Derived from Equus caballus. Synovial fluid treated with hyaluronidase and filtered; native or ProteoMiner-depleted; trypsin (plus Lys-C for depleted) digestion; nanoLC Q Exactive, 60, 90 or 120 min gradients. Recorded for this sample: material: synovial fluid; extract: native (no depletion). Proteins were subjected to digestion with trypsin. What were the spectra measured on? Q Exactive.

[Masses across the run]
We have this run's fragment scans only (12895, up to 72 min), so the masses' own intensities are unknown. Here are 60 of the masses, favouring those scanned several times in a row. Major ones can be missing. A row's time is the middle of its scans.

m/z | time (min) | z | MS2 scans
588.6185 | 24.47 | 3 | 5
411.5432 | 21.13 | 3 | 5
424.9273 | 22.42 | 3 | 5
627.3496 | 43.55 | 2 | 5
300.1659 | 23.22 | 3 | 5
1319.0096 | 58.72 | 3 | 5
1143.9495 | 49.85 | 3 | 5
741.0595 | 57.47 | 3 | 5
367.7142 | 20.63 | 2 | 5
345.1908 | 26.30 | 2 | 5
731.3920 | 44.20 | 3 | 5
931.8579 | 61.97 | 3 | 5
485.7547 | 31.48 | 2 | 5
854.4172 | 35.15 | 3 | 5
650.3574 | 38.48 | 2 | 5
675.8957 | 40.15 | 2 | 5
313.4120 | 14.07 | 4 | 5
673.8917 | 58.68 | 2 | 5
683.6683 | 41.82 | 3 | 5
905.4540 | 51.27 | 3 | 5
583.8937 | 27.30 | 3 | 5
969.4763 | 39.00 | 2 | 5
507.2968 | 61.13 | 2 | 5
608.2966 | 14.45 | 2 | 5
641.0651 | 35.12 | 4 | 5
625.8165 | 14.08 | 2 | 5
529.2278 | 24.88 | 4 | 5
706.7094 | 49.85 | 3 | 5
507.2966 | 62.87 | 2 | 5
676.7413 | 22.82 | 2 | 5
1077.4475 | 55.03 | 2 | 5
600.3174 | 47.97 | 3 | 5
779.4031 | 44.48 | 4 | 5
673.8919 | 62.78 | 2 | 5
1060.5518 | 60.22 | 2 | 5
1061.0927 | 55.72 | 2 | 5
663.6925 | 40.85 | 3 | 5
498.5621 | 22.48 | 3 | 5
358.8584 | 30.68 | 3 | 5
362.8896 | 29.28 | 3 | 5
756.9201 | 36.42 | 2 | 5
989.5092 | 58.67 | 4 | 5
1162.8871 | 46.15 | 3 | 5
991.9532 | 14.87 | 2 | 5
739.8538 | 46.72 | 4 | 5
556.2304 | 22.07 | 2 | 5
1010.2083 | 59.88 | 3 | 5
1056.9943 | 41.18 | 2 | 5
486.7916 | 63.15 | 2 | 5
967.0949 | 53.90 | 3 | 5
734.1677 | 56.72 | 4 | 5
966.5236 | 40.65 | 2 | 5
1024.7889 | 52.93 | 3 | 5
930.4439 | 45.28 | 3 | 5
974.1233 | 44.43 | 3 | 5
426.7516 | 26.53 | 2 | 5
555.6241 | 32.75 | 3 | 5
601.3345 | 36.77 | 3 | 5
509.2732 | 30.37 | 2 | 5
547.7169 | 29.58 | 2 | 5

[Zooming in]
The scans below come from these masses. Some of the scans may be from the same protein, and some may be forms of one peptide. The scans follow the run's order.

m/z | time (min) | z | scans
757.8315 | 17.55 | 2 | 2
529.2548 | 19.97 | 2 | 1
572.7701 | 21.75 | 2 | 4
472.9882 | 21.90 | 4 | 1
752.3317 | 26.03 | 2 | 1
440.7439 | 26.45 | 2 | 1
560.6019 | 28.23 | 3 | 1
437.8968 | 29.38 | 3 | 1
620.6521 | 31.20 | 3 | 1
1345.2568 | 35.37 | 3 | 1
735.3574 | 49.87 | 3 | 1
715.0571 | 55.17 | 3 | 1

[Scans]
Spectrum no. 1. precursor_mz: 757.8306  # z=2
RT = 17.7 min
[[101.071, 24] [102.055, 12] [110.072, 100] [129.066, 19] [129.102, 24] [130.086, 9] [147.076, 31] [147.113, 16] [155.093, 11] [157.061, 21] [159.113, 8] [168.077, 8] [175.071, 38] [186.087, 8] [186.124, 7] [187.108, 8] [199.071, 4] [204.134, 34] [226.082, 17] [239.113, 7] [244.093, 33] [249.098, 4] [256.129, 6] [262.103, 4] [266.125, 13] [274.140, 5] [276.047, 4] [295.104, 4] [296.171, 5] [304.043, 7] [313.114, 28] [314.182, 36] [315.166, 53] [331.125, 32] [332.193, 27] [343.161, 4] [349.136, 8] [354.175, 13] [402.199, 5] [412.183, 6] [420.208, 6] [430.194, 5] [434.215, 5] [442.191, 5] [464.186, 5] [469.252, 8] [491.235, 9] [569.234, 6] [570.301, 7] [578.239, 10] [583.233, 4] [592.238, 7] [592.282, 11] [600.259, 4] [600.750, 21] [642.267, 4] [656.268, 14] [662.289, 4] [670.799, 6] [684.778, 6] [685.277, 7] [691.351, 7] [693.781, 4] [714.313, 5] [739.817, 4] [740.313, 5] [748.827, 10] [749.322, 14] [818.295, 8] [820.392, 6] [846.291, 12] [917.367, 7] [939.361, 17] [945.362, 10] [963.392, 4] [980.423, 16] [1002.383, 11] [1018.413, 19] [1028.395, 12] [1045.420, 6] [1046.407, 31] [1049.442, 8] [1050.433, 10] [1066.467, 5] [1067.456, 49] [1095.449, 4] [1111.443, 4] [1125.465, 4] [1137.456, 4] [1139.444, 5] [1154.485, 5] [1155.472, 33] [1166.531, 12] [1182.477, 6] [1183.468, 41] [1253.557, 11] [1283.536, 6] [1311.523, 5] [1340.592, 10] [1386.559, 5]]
Top hit: no confident match

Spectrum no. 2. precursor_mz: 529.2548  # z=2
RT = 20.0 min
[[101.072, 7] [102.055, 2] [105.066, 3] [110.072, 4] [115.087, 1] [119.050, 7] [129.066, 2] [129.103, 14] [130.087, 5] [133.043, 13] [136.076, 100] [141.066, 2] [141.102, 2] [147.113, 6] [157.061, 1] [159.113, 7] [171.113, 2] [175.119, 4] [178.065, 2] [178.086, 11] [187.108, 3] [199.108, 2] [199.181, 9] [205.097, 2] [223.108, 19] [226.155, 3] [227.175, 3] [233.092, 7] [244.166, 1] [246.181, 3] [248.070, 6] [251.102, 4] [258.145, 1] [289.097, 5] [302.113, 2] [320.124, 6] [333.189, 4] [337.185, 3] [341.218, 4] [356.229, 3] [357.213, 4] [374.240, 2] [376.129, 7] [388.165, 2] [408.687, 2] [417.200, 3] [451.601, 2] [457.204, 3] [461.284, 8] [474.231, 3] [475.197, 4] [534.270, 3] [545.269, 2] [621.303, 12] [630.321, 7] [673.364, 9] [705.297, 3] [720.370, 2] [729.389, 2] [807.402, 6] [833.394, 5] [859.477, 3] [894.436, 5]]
Top hit: YSSVSC(cam)QVK (confidence 99%)
Fragment annotation: 147.113 (y1) | 246.181 (y2) | 374.240 (y3) | 534.270 (y4) | 621.303 (y5) | 720.370 (y6) | 807.402 (y7) | 894.436 (y8) | 251.102 (b2) | 129.103 (y1-H2O) | 130.087 (y1-NH3) | 356.229 (y3-H2O) | 357.213 (y3-NH3) | 233.092 (b2-H2O) | 320.124 (b3-H2O) | 223.108 (a2) | 159.113 (internal-SV-CO) | 187.108 (internal-SV) | 248.070 (internal-SC(cam)) | 289.097 (internal-C(cam)Q) | 376.129 (internal-SC(cam)Q) | 388.165 (internal-C(cam)QV) | 475.197 (internal-VSC(cam)Q) | 101.072 (immonium Q) | 133.043 (immonium C(cam)) | 136.076 (immonium Y)

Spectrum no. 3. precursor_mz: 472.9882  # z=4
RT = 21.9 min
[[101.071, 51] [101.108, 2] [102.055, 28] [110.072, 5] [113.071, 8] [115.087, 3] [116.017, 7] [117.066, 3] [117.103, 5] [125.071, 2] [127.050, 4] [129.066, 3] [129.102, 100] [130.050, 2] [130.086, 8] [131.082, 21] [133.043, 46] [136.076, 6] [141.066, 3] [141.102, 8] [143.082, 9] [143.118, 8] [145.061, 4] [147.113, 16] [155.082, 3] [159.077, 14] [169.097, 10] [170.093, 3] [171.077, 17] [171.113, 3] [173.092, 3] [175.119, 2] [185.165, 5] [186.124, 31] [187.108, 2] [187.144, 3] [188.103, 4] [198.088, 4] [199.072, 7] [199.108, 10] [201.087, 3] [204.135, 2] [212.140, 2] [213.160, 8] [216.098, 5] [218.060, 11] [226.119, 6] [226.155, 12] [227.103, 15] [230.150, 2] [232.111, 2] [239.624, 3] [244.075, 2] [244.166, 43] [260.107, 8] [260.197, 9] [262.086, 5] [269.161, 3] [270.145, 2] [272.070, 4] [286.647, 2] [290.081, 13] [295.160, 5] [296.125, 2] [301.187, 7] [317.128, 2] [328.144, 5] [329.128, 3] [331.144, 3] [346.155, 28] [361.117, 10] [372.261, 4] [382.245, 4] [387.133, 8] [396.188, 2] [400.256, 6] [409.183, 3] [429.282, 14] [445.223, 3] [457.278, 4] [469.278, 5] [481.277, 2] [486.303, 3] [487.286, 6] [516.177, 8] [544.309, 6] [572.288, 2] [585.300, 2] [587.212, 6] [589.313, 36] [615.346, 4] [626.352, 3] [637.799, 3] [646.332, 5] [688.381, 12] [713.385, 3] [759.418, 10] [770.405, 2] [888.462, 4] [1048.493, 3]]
Top hit: ASGTK(cam)LPEC(cam)EAVC(cam)GKPK (confidence 45%); or (cam)-ASGTKLPEC(cam)EAVC(cam)GKPK (confidence 20%); or none of these (confidence 35%)
Fragment annotation (first sequence): 147.113 (y1) | 244.166 (y2) | 372.261 (y3) | 429.282 (y4) | 589.313 (y5) | 295.160 (y5(2+)) | 688.381 (y6) | 759.418 (y7) | 888.462 (y8) | 1048.493 (y9) | 637.799 (y11(2+)) | 159.077 (b2) | 216.098 (b3) | 615.346 (b6) | 129.102 (y1-H2O) | 130.086 (y1-NH3) | 226.155 (y2-H2O) | 572.288 (y5-NH3) | 286.647 (y5-NH3(2+)) | 141.066 (b2-H2O) | 198.088 (b3-H2O) | 131.082 (a2) | 188.103 (a3) | 317.128 (internal-VC(cam)G) | 331.144 (internal-AVC(cam)) | 346.155 (internal-C(cam)GK) | 361.117 (internal-C(cam)EA) | 382.245 (internal-TK(cam)L-H2O) | 387.133 (internal-PEC(cam)) | 400.256 (internal-TK(cam)L) | 445.223 (internal-VC(cam)GK) | 457.278 (internal-GTK(cam)L) | 516.177 (internal-PEC(cam)E) | 587.212 (internal-PEC(cam)EA) | 101.108 (immonium K) | 102.055 (immonium E) | 133.043 (immonium C(cam))

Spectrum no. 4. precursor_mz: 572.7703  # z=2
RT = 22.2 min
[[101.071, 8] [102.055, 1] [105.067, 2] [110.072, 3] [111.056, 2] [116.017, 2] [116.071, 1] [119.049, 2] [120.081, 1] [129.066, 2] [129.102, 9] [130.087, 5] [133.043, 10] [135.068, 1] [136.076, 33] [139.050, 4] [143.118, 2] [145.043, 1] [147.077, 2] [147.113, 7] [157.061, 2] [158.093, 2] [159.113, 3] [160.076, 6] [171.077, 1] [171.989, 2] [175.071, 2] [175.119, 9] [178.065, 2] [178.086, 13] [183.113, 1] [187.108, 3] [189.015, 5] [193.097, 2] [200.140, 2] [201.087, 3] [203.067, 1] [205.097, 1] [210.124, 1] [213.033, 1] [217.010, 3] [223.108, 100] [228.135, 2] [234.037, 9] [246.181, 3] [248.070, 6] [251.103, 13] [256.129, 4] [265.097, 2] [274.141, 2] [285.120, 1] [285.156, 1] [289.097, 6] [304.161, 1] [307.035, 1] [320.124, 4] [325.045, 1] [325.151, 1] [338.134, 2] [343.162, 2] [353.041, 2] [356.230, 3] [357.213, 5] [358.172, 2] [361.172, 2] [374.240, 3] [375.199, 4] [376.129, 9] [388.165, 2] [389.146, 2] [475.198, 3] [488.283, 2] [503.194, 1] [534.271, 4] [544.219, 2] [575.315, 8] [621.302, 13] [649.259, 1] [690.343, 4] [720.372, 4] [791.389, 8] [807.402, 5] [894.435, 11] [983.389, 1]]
Compared with scan 2, the neutral mass is about 87.03 Da heavier. Shared peaks include scan 2's y1, y2, y3, y4, y5, y6, y7 and y8. Moved by the same mass: scan 2's b2 to 338.134 (b3 here).
Top hit: SYSSVSC(cam)QVK (confidence 99%)
Fragment annotation: 147.113 (y1) | 246.181 (y2) | 374.240 (y3) | 534.271 (y4) | 621.302 (y5) | 720.372 (y6) | 807.402 (y7) | 894.435 (y8) | 251.103 (b2) | 338.134 (b3) | 129.102 (y1-H2O) | 130.087 (y1-NH3) | 356.230 (y3-H2O) | 357.213 (y3-NH3) | 320.124 (b3-H2O) | 223.108 (a2) | 147.077 (internal-SS-CO) | 157.061 (internal-SS-H2O) | 159.113 (internal-SV-CO) | 175.071 (internal-SS) | 187.108 (internal-SV) | 200.140 (internal-QV-CO) | 228.135 (internal-QV) | 248.070 (internal-SC(cam)) | 256.129 (internal-SSV-H2O) | 274.141 (internal-SSV) | 289.097 (internal-C(cam)Q) | 361.172 (internal-SSVS) | 376.129 (internal-SC(cam)Q) | 388.165 (internal-C(cam)QV) | 475.198 (internal-VSC(cam)Q) | 101.071 (immonium Q) | 133.043 (immonium C(cam)) | 136.076 (immonium Y)

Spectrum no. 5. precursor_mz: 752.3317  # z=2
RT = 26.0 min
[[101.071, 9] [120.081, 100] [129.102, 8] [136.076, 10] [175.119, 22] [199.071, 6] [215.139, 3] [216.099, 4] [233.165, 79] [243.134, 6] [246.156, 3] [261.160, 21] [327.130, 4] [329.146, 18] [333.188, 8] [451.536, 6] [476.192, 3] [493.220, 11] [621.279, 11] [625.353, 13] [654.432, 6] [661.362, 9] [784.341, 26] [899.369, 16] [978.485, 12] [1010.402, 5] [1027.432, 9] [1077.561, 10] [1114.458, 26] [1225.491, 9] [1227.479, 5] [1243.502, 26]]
Top hit: FIESQDYQC(cam)SAR (confidence 99%)
Fragment annotation: 175.119 (y1) | 246.156 (y2) | 333.188 (y3) | 493.220 (y4) | 621.279 (y5) | 784.341 (y6) | 899.369 (y7) | 1027.432 (y8) | 1114.458 (y9) | 1243.502 (y10) | 261.160 (b2) | 476.192 (y4-NH3) | 1010.402 (y8-NH3) | 1225.491 (y10-H2O) | 233.165 (a2) | 215.139 (internal-IE-CO) | 216.099 (internal-SQ) | 243.134 (internal-IE) | 101.071 (immonium Q) | 120.081 (immonium F) | 136.076 (immonium Y)

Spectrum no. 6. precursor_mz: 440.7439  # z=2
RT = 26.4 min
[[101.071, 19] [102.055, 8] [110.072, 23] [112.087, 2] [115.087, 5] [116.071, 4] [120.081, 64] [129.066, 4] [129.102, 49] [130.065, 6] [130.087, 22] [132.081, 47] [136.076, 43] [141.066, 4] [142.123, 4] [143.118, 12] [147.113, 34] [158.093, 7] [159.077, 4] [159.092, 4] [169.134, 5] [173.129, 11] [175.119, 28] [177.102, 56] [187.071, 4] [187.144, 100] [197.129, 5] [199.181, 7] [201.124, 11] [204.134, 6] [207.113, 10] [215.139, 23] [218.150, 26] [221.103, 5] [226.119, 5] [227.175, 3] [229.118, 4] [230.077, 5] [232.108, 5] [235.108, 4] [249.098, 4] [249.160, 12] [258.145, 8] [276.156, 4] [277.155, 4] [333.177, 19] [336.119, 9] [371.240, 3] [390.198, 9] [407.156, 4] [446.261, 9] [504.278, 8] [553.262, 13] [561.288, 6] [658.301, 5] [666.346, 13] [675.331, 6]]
Top hit: TLIYGAN(deam)K (confidence 95%)
Fragment annotation: 147.113 (y1) | 333.177 (y3) | 390.198 (y4) | 553.262 (y5) | 666.346 (y6) | 215.139 (b2) | 129.102 (y1-H2O) | 130.087 (y1-NH3) | 197.129 (b2-H2O) | 187.144 (a2) | 407.156 (internal-YGAN(deam)) | 136.076 (immonium Y)

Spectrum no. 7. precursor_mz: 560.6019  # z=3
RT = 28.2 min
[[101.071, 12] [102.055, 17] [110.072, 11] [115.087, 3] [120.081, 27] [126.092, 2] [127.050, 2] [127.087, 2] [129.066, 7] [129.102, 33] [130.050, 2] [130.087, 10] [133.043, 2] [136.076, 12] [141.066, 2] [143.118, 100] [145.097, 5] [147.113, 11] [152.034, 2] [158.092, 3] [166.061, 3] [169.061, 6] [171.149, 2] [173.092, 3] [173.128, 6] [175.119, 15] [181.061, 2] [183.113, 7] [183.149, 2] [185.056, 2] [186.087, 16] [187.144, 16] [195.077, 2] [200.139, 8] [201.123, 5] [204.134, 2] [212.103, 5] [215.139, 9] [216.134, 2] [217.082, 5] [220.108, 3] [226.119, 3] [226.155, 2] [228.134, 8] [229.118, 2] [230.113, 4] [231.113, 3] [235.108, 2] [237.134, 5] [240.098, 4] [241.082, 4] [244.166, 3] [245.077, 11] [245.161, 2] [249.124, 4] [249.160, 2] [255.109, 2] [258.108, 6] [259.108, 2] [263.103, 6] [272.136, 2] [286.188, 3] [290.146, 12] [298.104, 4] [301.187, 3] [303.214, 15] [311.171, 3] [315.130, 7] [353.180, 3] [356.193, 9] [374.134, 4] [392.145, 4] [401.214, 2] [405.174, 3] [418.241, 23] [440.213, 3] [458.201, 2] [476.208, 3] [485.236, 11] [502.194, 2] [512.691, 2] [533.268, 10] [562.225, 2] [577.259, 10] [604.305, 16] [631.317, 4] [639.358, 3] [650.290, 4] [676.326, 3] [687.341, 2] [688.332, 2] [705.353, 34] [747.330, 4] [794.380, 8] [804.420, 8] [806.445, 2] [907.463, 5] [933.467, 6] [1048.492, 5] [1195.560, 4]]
Top hit: (cam)-LGQEFDEVTADDRK (confidence 75%); or none of these (confidence 25%)
Fragment annotation: 147.113 (y1) | 303.214 (y2) | 418.241 (y3) | 533.268 (y4) | 604.305 (y5) | 705.353 (y6) | 353.180 (y6(2+)) | 804.420 (y7) | 933.467 (y8) | 1048.492 (y9) | 1195.560 (y10) | 228.134 (b2) | 356.193 (b3) | 485.236 (b4) | 747.330 (b6) | 129.102 (y1-H2O) | 130.087 (y1-NH3) | 286.188 (y2-NH3) | 401.214 (y3-NH3) | 687.341 (y6-H2O) | 688.332 (y6-NH3) | 143.118 (a1) | 200.139 (a2) | 145.097 (internal-TA-CO) | 158.092 (internal-GQ-CO) | 173.092 (internal-TA) | 173.128 (internal-VT-CO) | 183.113 (internal-VT-H2O) | 186.087 (internal-GQ) | 201.123 (internal-VT) | 217.082 (internal-DE-CO) | 229.118 (internal-EV) | 230.113 (internal-QE-CO) | 235.108 (internal-FD-CO) | 240.098 (internal-QE-H2O) | 245.077 (internal-DE) | 258.108 (internal-QE) | 263.103 (internal-FD) | 272.136 (internal-DR) | 315.130 (internal-GQE) | 374.134 (internal-EFD-H2O) | 392.145 (internal-EFD) | 405.174 (internal-QEF) | 458.201 (internal-ADDR) | 101.071 (immonium Q) | 102.055 (immonium E) | 120.081 (immonium F)

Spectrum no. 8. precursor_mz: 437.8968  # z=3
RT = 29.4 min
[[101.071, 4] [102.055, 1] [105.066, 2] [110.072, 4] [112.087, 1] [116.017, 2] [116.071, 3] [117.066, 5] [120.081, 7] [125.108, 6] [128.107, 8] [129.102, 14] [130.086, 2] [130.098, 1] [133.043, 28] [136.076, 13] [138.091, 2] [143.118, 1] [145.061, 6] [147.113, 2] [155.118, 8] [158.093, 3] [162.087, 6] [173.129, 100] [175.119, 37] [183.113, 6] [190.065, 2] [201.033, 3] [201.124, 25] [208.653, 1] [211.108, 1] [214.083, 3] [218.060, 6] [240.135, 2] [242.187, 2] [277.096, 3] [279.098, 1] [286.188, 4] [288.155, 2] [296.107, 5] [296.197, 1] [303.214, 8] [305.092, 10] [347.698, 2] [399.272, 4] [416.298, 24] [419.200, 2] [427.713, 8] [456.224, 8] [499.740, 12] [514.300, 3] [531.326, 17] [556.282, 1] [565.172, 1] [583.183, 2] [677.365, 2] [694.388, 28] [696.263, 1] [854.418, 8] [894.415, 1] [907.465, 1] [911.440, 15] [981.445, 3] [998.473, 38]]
Top hit: LSISGC(cam)YDLKR (confidence 99%)
Fragment annotation: 175.119 (y1) | 303.214 (y2) | 416.298 (y3) | 208.653 (y3(2+)) | 531.326 (y4) | 694.388 (y5) | 347.698 (y5(2+)) | 854.418 (y6) | 427.713 (y6(2+)) | 911.440 (y7) | 456.224 (y7(2+)) | 998.473 (y8) | 499.740 (y8(2+)) | 556.282 (y9(2+)) | 201.124 (b2) | 158.093 (y1-NH3) | 286.188 (y2-NH3) | 399.272 (y3-NH3) | 514.300 (y4-NH3) | 677.365 (y5-NH3) | 419.200 (y6-NH3(2+)) | 894.415 (y7-NH3) | 981.445 (y8-NH3) | 183.113 (b2-H2O) | 296.197 (b3-H2O) | 173.129 (a2) | 117.066 (internal-SG-CO) | 145.061 (internal-SG) | 190.065 (internal-GC(cam)-CO) | 218.060 (internal-GC(cam)) | 242.187 (internal-LK) | 279.098 (internal-YD) | 288.155 (internal-SIS) | 305.092 (internal-SGC(cam)) | 112.087 (immonium R-NH3) | 133.043 (immonium C(cam)) | 136.076 (immonium Y)

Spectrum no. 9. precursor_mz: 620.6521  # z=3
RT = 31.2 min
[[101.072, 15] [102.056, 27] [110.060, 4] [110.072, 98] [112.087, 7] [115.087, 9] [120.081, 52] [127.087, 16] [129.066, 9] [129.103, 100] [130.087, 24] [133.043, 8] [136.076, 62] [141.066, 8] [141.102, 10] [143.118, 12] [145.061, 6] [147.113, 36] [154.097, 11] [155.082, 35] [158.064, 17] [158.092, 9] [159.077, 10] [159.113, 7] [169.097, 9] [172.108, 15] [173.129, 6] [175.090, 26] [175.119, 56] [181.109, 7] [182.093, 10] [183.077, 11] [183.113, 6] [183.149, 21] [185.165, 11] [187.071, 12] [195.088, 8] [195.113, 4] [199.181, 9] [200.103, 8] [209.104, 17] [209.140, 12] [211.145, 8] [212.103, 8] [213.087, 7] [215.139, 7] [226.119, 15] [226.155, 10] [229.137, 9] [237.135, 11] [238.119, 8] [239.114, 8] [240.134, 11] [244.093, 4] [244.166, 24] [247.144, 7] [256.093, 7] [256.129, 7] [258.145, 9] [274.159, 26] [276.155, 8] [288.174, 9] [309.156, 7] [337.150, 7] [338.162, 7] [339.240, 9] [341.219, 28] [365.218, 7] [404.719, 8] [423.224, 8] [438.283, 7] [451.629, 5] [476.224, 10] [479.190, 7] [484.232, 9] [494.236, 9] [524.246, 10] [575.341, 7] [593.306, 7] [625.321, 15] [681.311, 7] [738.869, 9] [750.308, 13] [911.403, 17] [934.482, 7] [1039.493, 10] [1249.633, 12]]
Top hit: QAGPASVPLKTEEEFEK (confidence 99%)
Fragment annotation: 147.113 (y1) | 276.155 (y2) | 423.224 (y3) | 681.311 (y5) | 911.403 (y7) | 1039.493 (y8) | 1249.633 (y10) | 625.321 (y10(2+)) | 200.103 (b2) | 129.103 (y1-H2O) | 130.087 (y1-NH3) | 258.145 (y2-H2O) | 182.093 (b2-H2O) | 183.077 (b2-NH3) | 239.114 (b3-H2O) | 337.150 (b4-NH3) | 494.236 (b6-H2O) | 593.306 (b7-H2O) | 101.072 (a1) | 172.108 (a2) | 226.119 (internal-AGP) | 238.119 (internal-PAS-H2O) | 256.129 (internal-PAS) | 339.240 (internal-PLK) | 102.056 (immonium E) | 120.081 (immonium F)

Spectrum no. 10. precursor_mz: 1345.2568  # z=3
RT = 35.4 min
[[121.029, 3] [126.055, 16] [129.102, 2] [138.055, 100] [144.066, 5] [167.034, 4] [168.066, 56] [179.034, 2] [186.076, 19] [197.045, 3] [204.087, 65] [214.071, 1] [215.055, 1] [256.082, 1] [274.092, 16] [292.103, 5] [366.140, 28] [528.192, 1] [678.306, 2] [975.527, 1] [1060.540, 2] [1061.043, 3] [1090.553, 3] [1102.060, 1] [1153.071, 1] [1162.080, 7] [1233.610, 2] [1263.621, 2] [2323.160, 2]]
Top hit: no peptide assigned

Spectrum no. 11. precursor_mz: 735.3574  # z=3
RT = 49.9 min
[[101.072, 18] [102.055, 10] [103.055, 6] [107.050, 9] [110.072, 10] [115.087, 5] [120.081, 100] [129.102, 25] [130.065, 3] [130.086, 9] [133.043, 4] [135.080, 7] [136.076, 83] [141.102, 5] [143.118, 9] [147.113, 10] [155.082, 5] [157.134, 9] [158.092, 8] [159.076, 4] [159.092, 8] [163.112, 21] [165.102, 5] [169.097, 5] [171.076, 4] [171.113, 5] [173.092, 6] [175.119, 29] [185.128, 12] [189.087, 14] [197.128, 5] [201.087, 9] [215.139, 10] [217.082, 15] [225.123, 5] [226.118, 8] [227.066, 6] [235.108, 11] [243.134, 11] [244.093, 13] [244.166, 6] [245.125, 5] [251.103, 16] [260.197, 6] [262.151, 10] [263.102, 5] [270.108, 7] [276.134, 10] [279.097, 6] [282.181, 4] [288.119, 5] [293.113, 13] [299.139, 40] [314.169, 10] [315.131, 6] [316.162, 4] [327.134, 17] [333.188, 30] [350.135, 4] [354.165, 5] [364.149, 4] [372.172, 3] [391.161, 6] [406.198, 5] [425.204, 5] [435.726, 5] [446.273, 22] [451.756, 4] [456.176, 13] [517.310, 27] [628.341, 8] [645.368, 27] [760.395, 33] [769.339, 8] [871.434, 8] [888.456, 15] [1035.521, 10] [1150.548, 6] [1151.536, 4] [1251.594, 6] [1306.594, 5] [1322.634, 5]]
Top hit: YYELEALATDFQDQAIASR (confidence 99%)
Fragment annotation: 175.119 (y1) | 262.151 (y2) | 333.188 (y3) | 446.273 (y4) | 517.310 (y5) | 645.368 (y6) | 760.395 (y7) | 888.456 (y8) | 1035.521 (y9) | 1150.548 (y10) | 1251.594 (y11) | 1322.634 (y12) | 327.134 (b2) | 456.176 (b3) | 769.339 (b6) | 158.092 (y1-NH3) | 245.125 (y2-NH3) | 316.162 (y3-NH3) | 628.341 (y6-NH3) | 871.434 (y8-NH3) | 435.726 (y8-H2O(2+)) | 1151.536 (b10-H2O) | 299.139 (a2) | 155.082 (internal-AT-H2O) | 157.134 (internal-AL-CO) | 159.076 (internal-AS) | 173.092 (internal-AT) | 185.128 (internal-AL) | 189.087 (internal-TD-CO) | 201.087 (internal-EA) | 215.139 (internal-EL-CO) | 217.082 (internal-TD) | 225.123 (internal-EL-H2O) | 235.108 (internal-DF-CO) | 243.134 (internal-EL) | 244.093 (internal-QD) | 263.102 (internal-DF) | 270.108 (internal-ATD-H2O) | 276.134 (internal-FQ) | 288.119 (internal-ATD) | 293.113 (internal-YE) | 314.169 (internal-LEA) | 315.131 (internal-DQA) | 364.149 (internal-TDF) | 391.161 (internal-DFQ) | 406.198 (internal-YEL) | 101.072 (immonium Q) | 102.055 (immonium E) | 120.081 (immonium F) | 136.076 (immonium Y)

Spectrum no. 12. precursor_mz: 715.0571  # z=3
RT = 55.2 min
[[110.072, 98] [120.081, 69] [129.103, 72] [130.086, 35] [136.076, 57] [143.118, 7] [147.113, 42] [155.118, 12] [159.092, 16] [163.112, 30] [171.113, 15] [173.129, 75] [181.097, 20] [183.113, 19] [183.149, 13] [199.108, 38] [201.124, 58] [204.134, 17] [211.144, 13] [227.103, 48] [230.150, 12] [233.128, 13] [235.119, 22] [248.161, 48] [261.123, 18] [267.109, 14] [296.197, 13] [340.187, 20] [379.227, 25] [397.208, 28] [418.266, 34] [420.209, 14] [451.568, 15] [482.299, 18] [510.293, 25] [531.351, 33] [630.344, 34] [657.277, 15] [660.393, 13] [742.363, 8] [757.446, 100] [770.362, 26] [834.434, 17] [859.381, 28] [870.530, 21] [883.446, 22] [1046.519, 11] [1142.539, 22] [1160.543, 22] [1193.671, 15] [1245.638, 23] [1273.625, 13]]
Top hit: LSISGTYDLTSILPELGITK + a sodium ion in place of a proton (+21.982 Da) (site open) (confidence 90%)
Fragment annotation: 147.113 (y1) | 248.161 (y2) | 418.266 (y4) | 531.351 (y5) | 660.393 (y6) | 757.446 (y7) | 379.227 (y7(2+)) | 870.530 (y8) | 201.124 (b2) | 859.381 (b8) | 1160.543 (b11) | 1273.625 (b12) | 129.103 (y1-H2O) | 130.086 (y1-NH3) | 230.150 (y2-H2O) | 183.113 (b2-H2O) | 296.197 (b3-H2O) | 1142.539 (b11-H2O) | 173.129 (a2) | 1245.638 (a12) | 143.118 (internal-LG-CO) | 171.113 (internal-LG) | 183.149 (internal-LP-CO) | 199.108 (internal-PE-CO) | 211.144 (internal-LP) | 227.103 (internal-PE) | 340.187 (internal-LPE) | 397.208 (internal-PELG) | 510.293 (internal-PELGI) | 136.076 (immonium Y)

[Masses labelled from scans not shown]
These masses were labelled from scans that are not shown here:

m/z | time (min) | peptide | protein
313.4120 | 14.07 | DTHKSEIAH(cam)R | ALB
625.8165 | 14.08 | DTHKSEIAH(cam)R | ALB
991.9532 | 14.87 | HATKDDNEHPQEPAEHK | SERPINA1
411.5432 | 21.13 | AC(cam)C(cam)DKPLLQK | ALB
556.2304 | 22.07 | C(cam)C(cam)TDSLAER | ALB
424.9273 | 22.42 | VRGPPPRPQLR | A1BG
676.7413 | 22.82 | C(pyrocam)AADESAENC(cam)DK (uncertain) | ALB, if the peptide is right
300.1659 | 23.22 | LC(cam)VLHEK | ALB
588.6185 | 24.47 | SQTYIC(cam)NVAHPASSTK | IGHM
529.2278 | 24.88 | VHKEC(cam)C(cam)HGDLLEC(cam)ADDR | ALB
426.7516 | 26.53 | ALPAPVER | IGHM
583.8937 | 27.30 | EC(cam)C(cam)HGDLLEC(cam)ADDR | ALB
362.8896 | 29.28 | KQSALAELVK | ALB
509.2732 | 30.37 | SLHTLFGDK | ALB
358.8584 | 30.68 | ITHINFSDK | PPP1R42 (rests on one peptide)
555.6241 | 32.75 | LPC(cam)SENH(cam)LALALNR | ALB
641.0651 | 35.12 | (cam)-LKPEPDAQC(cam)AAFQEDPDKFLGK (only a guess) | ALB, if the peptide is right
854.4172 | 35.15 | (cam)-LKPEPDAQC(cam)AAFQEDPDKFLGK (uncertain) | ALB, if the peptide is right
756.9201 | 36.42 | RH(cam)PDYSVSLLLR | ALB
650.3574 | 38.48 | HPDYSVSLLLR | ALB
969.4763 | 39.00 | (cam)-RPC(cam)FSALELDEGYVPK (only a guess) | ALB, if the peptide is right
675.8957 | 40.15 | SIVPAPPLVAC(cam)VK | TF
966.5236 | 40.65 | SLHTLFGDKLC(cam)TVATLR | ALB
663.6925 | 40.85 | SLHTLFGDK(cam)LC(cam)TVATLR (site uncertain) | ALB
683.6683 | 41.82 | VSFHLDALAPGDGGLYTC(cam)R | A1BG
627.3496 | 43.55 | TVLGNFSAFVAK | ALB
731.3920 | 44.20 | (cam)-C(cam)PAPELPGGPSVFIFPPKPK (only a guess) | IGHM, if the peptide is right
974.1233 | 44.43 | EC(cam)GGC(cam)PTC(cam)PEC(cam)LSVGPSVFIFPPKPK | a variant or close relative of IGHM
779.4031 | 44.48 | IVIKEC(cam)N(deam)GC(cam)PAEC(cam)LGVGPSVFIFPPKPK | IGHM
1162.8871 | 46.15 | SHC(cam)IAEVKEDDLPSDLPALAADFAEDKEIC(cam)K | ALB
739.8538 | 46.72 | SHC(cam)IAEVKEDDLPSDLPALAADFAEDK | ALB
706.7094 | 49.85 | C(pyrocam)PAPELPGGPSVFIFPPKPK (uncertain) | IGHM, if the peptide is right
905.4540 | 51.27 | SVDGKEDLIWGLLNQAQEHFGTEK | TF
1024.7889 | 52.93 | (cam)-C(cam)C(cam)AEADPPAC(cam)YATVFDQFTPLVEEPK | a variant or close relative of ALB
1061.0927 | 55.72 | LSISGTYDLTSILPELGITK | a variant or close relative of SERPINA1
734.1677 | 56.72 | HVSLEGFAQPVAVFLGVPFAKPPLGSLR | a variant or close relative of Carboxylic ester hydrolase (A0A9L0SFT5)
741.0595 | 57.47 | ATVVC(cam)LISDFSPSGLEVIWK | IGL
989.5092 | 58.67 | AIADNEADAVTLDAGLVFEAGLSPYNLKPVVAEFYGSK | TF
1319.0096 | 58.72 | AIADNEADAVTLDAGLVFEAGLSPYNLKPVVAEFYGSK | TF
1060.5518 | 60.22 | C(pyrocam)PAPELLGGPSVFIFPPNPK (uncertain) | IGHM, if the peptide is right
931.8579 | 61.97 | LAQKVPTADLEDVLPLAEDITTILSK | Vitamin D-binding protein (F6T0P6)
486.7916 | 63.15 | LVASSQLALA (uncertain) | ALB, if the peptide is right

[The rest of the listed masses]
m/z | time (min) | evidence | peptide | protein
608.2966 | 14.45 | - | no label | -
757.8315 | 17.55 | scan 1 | no label | -
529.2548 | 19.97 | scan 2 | YSSVSC(cam)QVK | IGL
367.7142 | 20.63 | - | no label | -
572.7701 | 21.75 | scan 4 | SYSSVSC(cam)QVK | IGL
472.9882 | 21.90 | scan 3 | ASGTK(cam)LPEC(cam)EAVC(cam)GKPK (only a guess) | Haptoglobin (F6XWM5), if the peptide is right
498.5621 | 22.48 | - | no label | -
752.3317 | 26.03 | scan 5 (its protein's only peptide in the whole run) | FIESQDYQC(cam)SAR | CSF1R (rests on one peptide)
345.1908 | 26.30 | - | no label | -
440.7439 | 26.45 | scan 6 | TLIYGAN(deam)K | a variant or close relative of IGL
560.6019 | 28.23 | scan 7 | (cam)-LGQEFDEVTADDRK (uncertain) | FABP4, if the peptide is right
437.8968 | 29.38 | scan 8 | LSISGC(cam)YDLKR | SERPINA1
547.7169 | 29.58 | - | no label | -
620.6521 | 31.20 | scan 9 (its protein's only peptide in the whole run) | QAGPASVPLKTEEEFEK | PDIA3 (rests on one peptide)
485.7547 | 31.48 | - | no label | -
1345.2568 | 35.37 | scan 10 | no label | -
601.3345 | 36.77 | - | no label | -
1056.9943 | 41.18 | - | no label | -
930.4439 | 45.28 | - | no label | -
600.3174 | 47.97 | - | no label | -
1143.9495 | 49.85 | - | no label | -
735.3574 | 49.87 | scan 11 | YYELEALATDFQDQAIASR | SERPINA6
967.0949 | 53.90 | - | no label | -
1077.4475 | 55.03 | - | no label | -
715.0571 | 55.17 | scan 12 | LSISGTYDLTSILPELGITK, carrying a sodium ion in place of a proton (+21.982 Da) at an undetermined site | a variant or close relative of SERPINA1
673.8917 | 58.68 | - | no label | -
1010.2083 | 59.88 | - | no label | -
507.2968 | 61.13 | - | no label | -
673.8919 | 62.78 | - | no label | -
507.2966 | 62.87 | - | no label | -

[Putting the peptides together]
- Scans 2, 4 and 6: 3 peptides of Immmunoglobulin lambda light chain variable region (IGL, A0A0A1E6K4) or of its close relatives.
- Scans 8 and 12: 2 peptides of Serpin family A member 1 (SERPINA1, F7CYP1) or of its close relatives.